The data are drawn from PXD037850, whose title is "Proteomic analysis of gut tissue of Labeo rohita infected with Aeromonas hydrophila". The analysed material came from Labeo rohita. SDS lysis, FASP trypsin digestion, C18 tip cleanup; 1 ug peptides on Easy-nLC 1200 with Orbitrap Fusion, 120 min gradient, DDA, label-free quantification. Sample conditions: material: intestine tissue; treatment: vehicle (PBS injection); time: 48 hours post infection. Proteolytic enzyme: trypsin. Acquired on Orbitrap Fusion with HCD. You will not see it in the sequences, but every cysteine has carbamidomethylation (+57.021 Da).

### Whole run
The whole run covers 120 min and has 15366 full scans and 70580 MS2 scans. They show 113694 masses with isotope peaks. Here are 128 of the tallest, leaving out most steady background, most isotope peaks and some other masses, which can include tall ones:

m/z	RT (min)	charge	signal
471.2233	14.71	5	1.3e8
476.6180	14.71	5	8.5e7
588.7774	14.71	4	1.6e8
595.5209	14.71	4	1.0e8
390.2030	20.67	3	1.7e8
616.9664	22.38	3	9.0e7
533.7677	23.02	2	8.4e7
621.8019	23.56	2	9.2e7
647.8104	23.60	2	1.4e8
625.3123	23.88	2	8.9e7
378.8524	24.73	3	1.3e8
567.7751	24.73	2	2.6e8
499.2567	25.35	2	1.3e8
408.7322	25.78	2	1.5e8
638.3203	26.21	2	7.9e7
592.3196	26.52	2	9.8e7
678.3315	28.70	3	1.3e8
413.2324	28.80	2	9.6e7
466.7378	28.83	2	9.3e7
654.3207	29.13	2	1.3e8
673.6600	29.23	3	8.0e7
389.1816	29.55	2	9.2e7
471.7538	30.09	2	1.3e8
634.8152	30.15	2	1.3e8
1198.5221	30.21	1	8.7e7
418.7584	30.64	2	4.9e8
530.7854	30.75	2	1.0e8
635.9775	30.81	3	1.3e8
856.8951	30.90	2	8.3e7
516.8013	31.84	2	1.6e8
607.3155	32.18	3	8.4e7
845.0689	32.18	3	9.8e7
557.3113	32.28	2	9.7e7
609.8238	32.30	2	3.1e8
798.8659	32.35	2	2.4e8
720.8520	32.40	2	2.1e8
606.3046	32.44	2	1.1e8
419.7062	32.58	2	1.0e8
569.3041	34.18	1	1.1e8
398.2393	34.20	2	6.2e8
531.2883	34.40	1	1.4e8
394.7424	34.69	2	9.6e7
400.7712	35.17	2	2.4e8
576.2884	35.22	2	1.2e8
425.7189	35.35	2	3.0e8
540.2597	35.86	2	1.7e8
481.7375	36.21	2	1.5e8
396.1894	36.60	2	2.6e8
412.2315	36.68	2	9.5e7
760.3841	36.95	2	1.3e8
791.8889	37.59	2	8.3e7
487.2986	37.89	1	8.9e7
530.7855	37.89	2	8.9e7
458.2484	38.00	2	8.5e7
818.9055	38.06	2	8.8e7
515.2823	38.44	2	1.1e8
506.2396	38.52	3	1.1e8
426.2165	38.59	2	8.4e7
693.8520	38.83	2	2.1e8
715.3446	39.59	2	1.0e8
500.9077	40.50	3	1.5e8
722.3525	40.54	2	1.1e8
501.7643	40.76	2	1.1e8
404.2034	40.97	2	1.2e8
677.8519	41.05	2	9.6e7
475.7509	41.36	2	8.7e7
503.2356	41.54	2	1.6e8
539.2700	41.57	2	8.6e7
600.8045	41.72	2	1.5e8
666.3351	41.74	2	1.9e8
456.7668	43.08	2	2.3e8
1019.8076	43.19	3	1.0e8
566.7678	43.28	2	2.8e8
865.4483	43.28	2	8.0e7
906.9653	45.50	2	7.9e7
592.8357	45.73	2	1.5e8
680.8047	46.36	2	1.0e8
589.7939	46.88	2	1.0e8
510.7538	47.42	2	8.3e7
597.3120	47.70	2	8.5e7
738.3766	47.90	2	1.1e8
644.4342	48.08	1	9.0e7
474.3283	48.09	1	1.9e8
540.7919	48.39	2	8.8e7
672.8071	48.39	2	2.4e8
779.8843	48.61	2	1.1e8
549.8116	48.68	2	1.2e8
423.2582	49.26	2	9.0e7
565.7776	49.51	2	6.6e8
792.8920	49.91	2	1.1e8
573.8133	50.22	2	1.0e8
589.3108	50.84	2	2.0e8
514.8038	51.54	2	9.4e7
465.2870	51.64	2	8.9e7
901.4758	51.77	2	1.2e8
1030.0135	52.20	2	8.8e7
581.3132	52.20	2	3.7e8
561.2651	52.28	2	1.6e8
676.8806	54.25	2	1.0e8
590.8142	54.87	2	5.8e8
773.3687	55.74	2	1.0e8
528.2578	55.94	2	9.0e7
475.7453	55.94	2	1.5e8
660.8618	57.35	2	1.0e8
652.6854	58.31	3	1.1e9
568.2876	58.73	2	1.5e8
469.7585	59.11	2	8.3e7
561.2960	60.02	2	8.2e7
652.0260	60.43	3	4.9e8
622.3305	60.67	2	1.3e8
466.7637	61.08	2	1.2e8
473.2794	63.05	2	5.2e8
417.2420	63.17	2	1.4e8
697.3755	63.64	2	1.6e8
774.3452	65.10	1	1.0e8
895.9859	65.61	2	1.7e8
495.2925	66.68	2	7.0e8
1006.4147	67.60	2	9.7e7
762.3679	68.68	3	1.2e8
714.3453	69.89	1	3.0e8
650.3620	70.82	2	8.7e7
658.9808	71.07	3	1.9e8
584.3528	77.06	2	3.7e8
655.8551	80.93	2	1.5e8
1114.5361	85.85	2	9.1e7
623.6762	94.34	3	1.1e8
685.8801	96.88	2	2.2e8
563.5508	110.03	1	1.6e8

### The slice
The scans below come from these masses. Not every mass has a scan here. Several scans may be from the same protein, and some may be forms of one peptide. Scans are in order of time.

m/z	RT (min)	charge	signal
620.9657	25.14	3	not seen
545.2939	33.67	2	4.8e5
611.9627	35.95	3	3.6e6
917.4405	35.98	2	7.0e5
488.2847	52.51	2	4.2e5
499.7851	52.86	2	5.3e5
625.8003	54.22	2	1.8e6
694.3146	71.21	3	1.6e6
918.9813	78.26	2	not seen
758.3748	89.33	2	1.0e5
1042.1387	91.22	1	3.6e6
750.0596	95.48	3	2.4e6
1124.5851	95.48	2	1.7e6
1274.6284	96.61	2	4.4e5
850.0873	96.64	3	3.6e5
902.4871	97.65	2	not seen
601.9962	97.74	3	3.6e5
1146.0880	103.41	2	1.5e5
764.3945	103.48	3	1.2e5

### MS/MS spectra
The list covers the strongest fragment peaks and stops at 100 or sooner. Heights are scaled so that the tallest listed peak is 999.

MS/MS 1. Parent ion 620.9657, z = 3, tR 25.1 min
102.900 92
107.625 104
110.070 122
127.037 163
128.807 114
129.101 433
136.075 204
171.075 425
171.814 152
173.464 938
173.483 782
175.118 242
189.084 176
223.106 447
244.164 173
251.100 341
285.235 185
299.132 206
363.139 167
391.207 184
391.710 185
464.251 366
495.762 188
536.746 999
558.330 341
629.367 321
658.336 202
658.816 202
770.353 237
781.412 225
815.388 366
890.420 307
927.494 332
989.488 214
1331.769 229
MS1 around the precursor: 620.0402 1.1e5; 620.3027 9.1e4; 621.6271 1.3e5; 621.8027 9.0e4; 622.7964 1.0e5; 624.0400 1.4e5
Leading candidate: not identified

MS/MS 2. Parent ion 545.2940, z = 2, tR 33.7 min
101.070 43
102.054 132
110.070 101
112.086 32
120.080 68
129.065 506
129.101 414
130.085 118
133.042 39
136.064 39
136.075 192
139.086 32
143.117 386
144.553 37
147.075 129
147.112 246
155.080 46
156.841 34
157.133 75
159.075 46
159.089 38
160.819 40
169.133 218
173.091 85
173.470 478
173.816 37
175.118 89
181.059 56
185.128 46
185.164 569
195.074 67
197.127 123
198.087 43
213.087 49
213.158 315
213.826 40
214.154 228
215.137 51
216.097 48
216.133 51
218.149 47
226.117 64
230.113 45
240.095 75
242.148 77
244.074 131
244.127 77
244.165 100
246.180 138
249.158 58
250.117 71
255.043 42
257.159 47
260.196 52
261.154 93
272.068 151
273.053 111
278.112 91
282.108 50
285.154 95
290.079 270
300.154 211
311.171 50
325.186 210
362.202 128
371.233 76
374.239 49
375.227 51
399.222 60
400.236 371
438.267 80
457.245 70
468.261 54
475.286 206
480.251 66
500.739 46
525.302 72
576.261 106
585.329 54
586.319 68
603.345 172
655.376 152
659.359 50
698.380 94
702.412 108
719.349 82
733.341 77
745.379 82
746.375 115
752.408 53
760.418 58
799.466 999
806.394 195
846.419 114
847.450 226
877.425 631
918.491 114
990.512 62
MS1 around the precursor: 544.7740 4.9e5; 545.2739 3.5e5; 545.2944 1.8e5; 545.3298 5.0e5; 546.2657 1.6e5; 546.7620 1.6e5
Leading candidate: VLASSEELNK (99%)
Fragment matches:
ion	m/z
y1	147.112
y2	261.154
y3	374.239
y6	719.349
y7	806.394
y8	877.425
y9	990.512
b2	213.158
b4	371.233
y1-H2O	129.101
y1-NH3	130.085
y2-NH3	244.127
a2	185.164
Imm-E	102.054

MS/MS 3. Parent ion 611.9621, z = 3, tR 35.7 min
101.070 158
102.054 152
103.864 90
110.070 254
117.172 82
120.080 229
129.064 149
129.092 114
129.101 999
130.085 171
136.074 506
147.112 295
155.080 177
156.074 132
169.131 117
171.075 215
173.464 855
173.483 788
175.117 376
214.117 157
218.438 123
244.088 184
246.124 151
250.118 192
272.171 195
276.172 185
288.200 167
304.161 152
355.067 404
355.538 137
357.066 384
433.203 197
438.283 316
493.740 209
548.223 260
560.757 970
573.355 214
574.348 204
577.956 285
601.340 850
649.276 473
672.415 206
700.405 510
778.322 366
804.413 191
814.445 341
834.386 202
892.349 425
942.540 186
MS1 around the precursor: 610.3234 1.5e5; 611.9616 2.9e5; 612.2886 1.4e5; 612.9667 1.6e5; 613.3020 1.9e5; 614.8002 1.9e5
Leading candidate: RPLAYVNQNETDEER (99%)
Fragment matches:
ion	m/z
y1	175.117
y2	304.161
y3	433.203
y4	548.223
y5	649.276
y6	778.322
y7	892.349
b4	438.283
b5	601.340
b6	700.405
b7	814.445
a6	672.415
Imm-Q	101.070
Imm-E	102.054
Imm-Y	136.074

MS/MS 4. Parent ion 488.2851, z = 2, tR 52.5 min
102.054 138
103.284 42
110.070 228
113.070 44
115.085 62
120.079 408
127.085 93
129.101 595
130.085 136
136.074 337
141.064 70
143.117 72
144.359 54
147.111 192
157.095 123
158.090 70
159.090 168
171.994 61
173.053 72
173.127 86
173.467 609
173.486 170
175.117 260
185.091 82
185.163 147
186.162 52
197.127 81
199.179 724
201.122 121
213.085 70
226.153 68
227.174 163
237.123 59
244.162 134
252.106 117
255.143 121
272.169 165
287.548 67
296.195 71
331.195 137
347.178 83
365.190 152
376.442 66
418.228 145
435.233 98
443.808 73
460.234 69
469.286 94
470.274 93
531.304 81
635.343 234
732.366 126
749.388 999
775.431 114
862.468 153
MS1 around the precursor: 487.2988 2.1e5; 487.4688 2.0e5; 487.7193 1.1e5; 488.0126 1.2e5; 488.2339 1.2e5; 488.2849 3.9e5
Leading candidate: LINSLYPR (99%)
Fragment matches:
ion	m/z
y1	175.117
y2	272.169
y3	435.233
y5	635.343
y6	749.388
y7	862.468
b2	227.174
y1-NH3	158.090
y2-NH3	255.143
y6-NH3	732.366
a2	199.179
Imm-Y	136.074

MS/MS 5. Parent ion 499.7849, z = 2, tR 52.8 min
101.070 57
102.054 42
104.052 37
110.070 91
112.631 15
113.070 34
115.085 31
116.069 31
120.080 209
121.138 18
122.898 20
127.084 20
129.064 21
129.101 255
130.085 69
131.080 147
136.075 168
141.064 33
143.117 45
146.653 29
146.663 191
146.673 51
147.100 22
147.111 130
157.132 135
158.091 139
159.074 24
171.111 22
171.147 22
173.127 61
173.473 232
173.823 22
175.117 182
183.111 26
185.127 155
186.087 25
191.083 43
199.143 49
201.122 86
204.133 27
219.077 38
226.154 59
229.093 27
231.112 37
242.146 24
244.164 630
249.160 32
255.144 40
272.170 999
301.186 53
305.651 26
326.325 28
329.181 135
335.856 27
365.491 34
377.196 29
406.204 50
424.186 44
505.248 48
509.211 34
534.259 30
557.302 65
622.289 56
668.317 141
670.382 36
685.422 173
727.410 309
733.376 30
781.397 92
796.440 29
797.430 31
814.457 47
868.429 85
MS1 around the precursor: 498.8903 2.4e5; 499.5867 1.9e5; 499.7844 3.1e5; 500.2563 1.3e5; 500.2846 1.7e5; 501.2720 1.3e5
Leading candidate: none found

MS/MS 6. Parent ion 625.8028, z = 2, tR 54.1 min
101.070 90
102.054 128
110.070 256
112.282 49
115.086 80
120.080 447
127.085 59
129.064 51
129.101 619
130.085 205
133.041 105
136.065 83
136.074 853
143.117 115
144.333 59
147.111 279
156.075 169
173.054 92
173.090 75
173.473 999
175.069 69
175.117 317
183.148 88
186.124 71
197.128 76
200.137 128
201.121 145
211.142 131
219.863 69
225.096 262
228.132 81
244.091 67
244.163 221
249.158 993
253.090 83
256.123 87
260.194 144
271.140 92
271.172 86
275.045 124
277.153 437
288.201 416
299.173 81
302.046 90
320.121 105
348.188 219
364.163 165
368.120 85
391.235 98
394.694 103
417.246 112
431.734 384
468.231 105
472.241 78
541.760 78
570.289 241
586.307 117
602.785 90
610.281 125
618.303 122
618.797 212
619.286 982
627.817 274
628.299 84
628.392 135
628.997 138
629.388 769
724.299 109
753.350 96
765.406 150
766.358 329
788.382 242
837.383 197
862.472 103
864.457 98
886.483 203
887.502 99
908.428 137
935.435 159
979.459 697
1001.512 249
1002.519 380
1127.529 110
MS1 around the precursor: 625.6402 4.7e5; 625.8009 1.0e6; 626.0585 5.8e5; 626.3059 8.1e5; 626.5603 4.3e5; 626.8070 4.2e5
Leading candidate: no reliable match

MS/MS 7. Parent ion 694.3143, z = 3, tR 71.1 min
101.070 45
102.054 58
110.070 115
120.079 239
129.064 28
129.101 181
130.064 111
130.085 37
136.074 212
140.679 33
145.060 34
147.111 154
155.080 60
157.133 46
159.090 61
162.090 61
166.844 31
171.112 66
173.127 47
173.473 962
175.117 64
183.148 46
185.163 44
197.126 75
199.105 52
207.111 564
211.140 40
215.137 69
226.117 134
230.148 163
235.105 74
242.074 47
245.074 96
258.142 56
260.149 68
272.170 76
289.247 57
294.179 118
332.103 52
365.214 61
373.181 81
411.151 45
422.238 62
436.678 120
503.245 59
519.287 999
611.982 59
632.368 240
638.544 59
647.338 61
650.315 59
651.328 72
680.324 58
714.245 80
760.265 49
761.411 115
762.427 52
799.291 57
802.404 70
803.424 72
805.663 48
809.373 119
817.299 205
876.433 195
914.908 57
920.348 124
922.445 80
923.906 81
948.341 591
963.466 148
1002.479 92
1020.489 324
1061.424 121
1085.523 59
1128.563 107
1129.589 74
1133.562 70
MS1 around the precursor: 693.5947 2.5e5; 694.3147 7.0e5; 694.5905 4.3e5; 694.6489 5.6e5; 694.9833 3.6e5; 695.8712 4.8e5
Leading candidate: SFDADHSGMIGSDELPGAFK (99%)
Fragment matches:
ion	m/z
y1	147.111
y2	294.179
y3	365.214
y4	422.238
y5	519.287
y5^2+	260.149
y6	632.368
y7	761.411
y8	876.433
y9	963.466
y10	1020.489
y11	1133.562
y18^2+	923.906
b2	235.105
b8	817.299
b9	948.341
b10	1061.424
y1-H2O	129.101
y1-NH3	130.085
y10-H2O	1002.479
y18-H2O^2+	914.908
b8-H2O	799.291
a2	207.111
a9	920.348
internal GA-CO	101.070
internal GA	129.064
internal SG	145.060
internal PG	155.080
internal IG	171.112
internal LP-CO	183.148
internal LP	211.140
internal PGA	226.117
internal DE	245.074
internal IGS	258.142
internal SDE	332.103
internal PGAF	373.181
Imm-E	102.054
Imm-H	110.070
Imm-F	120.079

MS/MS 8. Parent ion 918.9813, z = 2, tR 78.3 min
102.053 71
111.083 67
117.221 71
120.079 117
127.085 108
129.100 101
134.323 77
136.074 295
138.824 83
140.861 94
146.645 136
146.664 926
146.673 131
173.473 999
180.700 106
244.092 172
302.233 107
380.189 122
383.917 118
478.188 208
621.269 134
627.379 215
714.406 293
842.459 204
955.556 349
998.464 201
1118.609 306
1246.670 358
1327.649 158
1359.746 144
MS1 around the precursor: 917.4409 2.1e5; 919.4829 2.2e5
Leading candidate: YANEIQYLQSPEILR (99%)
Fragment matches:
ion	m/z
y5	627.379
y6	714.406
y7	842.459
y8	955.556
y9	1118.609
y10	1246.670
y11	1359.746
b4	478.188
Imm-E	102.053
Imm-Y	136.074

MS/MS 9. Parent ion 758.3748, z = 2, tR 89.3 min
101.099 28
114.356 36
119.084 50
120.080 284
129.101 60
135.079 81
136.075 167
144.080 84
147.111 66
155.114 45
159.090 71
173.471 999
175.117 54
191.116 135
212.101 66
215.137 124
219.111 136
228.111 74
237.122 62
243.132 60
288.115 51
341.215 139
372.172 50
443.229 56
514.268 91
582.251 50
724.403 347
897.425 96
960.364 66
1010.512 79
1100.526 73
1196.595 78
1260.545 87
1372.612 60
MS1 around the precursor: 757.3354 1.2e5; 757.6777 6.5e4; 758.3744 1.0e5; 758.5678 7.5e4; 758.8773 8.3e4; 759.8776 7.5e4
Leading candidate: FATDALDEVMYLK (90%)
Fragment matches:
ion	m/z
y1	147.111
y7	897.425
y8	1010.512
b2	219.111
y1-H2O	129.101
a2	191.116
internal ATD	288.115
Imm-F	120.080
Imm-Y	136.075

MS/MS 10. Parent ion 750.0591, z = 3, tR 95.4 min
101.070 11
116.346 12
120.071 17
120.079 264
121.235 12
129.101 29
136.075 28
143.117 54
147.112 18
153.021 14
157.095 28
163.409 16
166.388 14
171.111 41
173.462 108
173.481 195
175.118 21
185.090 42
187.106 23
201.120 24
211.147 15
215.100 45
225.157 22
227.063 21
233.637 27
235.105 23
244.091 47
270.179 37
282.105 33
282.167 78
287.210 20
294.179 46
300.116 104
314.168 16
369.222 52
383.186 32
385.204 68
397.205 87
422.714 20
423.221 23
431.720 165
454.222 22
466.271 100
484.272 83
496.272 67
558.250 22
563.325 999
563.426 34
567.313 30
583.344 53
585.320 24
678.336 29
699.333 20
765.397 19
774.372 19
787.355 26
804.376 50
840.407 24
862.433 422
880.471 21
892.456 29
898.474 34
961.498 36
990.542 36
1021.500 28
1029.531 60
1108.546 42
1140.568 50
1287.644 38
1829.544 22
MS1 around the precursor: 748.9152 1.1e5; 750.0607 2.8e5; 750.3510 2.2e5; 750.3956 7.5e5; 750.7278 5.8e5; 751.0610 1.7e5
Leading candidate: GLVDVVSNIDQFVPSDPPPPR (99%)
Fragment matches:
ion	m/z
y1	175.118
y3	369.222
y4	466.271
y4^2+	233.637
y5	563.325
y5^2+	282.167
y8	862.433
y8^2+	431.720
y9	961.498
b2	171.111
b3	270.179
b4	385.204
b5	484.272
b6	583.344
b11	1140.568
b12	1287.644
y8-H2O^2+	422.714
b9-NH3	880.471
a2	143.117
internal PS-CO	157.095
internal PS	185.090
internal VS	187.106
internal VD	215.100
internal DQ	244.091
internal PSD-H2O	282.105
internal PSD	300.116
internal VDV	314.168
Imm-Q	101.070
Imm-F	120.079

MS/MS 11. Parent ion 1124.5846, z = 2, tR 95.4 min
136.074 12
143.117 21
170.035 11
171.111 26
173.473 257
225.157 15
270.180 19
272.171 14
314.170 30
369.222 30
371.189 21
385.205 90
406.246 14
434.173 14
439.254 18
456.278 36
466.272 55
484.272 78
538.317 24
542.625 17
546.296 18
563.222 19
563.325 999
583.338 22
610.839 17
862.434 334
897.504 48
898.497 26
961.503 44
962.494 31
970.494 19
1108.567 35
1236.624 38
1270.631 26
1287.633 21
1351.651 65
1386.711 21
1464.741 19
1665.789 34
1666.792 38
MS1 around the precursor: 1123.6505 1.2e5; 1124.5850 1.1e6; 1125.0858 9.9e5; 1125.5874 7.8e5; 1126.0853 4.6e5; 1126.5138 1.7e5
The same neutral mass as scan 10, at another charge and at about the same time. The peaks in common include scan 10's b5, b6, b12, y3, y4, y5, y8 and y9.
Leading candidate: GLVDVVSNIDQFVPSDPPPPR (99%)
Fragment matches:
ion	m/z
y2	272.171
y3	369.222
y4	466.272
y5	563.325
y8	862.434
y9	961.503
y10	1108.567
y11	1236.624
y12	1351.651
y13	1464.741
y15	1665.789
b2	171.111
b3	270.180
b4	385.205
b5	484.272
b6	583.338
b9	897.504
b12	1287.633
b13	1386.711
y5-NH3	546.296
b12-NH3	1270.631
a2	143.117
a5	456.278
internal VDV	314.170
y15 isotope	1666.792

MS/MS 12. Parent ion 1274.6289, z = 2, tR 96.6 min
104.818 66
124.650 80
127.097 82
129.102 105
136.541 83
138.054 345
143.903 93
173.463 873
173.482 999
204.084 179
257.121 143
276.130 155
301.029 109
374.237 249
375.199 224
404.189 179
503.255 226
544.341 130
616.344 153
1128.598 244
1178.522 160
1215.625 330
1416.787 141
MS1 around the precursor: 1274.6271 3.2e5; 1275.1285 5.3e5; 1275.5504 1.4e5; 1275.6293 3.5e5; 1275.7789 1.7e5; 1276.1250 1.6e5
Leading candidate: VFQQLAGDDMEVSPNELMGILNK (90%)
Fragment matches:
ion	m/z
y3	374.237
y5	544.341
y10	1128.598
y11	1215.625
b3	375.199
b4	503.255
b5	616.344
y1-H2O	129.102
internal FQQ	404.189

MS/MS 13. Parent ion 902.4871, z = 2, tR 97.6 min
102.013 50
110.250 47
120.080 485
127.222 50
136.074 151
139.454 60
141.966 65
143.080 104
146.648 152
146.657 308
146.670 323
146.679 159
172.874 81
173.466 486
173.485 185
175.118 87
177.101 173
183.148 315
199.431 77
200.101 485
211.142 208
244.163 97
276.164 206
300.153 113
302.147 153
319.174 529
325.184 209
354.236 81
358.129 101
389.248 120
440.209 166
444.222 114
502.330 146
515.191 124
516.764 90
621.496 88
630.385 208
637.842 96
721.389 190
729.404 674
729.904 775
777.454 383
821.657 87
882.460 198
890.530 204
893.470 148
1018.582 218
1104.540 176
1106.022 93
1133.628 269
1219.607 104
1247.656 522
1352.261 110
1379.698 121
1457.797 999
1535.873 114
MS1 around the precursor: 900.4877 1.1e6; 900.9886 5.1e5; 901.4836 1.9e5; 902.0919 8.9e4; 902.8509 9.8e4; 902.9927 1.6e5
Leading candidate: AAGFPLNDQLFQLITR (90%)
Fragment matches:
ion	m/z
y1	175.118
y2	276.164
y3	389.248
y4	502.330
y5	630.385
y6	777.454
y7	890.530
y8	1018.582
y9	1133.628
y10	1247.656
y12	1457.797
y12^2+	729.404
b2	143.080
b3	200.101
b5	444.222
parent-H2O^2+	893.470
internal PL-CO	183.148
internal PL	211.142
internal GFP	302.147
internal PLN	325.184
internal NDQ	358.129
internal PLND	440.209
Imm-F	120.080
y12^2+ isotope	729.904

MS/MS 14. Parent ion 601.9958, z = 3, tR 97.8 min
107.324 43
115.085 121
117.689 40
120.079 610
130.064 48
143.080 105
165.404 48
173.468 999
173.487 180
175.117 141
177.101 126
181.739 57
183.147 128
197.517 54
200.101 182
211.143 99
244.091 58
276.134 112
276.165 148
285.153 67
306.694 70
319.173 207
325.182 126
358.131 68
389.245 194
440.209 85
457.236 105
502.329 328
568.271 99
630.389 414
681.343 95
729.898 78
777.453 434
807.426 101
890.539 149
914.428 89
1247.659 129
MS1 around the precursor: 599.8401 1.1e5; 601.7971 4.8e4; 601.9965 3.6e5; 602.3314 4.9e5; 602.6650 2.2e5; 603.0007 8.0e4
Same neutral mass as scan 13, at another charge and at about the same time. Recurring here: that scan's y1, y2, y3, y4, y5, y6, y7 and y10.
Leading candidate: AAGFPLNDQLFQLITR (99%)
Fragment matches:
ion	m/z
y1	175.117
y2	276.165
y3	389.245
y4	502.329
y5	630.389
y6	777.453
y7	890.539
y10	1247.659
b2	143.080
b3	200.101
b9	914.428
y5-H2O^2+	306.694
a2	115.085
internal PL-CO	183.147
internal PL	211.143
internal DQ	244.091
internal FQ	276.134
internal PLN	325.182
internal NDQ	358.131
internal PLND	440.209
internal PLNDQ	568.271
Imm-F	120.079

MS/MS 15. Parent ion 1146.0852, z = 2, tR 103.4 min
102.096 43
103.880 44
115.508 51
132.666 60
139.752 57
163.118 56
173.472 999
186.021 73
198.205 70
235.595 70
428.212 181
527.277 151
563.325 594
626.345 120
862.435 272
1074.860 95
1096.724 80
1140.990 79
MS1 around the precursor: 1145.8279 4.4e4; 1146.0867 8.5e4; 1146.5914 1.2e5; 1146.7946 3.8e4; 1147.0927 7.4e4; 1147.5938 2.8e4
Leading candidate: (+43.01)-GLVDVVSNIDQFVPSDPPPPR (35%)
Fragment matches:
ion	m/z
y5	563.325
y8	862.435
b4	428.212
b5	527.277
b6	626.345

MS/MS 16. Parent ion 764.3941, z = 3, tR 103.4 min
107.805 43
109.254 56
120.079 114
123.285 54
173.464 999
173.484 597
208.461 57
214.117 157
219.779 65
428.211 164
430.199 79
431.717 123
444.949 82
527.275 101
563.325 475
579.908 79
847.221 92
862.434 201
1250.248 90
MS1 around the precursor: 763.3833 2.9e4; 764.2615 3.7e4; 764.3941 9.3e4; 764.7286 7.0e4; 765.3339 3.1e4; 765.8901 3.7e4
Leading candidate: (+43.01)-GLVDVVSNIDQFVPSDPPPPR (35%)
Fragment matches:
ion	m/z
y5	563.325
y8	862.434
y8^2+	431.717
b2	214.117
b4	428.211
b5	527.275
Imm-F	120.079

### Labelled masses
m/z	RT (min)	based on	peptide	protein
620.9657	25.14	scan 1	no label	-
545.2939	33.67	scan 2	VLASSEELNK	Rho guanine nucleotide exchange factor 1-like isoform X1 (A0A498NDL5)
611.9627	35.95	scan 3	RPLAYVNQNETDEER	Synaptosomal-associated protein (A0A498LHL4)
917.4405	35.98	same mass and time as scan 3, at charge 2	RPLAYVNQNETDEER	Synaptosomal-associated protein (A0A498LHL4)
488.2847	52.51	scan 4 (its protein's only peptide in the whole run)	LINSLYPR	Transgelin (A0A498NRS5) (rests on one peptide)
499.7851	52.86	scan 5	no label	-
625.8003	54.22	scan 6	no label	-
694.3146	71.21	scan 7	SFDADHSGMIGSDELPGAFK	Synaptosomal-associated protein (A0A498LHL4)
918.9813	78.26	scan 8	YANEIQYLQSPEILR	Rho guanine nucleotide exchange factor 1-like isoform X1 (A0A498NDL5)
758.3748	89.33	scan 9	FATDALDEVMYLK	Rho guanine nucleotide exchange factor 1-like isoform X1 (A0A498NDL5)
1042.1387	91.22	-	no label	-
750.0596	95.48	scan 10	GLVDVVSNIDQFVPSDPPPPR	Synaptosomal-associated protein (A0A498LHL4)
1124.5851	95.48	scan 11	GLVDVVSNIDQFVPSDPPPPR	Synaptosomal-associated protein (A0A498LHL4)
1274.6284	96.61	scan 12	VFQQLAGDDMEVSPNELMGILNK	Synaptosomal-associated protein (A0A498LHL4)
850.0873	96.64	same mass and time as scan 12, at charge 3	VFQQLAGDDMEVSPNELMGILNK	Synaptosomal-associated protein (A0A498LHL4)
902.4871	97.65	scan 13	AAGFPLNDQLFQLITR	Synaptosomal-associated protein (A0A498LHL4)
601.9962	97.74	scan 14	AAGFPLNDQLFQLITR	Synaptosomal-associated protein (A0A498LHL4)
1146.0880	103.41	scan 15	(+43.01)-GLVDVVSNIDQFVPSDPPPPR (only a guess)	Synaptosomal-associated protein (A0A498LHL4), if the peptide is right
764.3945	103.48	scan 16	(+43.01)-GLVDVVSNIDQFVPSDPPPPR (only a guess)	Synaptosomal-associated protein (A0A498LHL4), if the peptide is right

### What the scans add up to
- Scans 2, 8 and 9: 3 peptides of Rho guanine nucleotide exchange factor 1-like isoform X1 (ROHU_005020, A0A498NDL5). These scans cover residues 620-634, 963-972 and 1400-1412 of its 1525 residues.
- Scans 3, 7, 10, 11, 12, 13 and 14: 5 peptides of Synaptosomal-associated protein (ROHU_011900, A0A498LHL4). These scans cover residues 10-45, 50-72 and 126-161 of its 369 residues. Scans 15 and 16 may belong here too.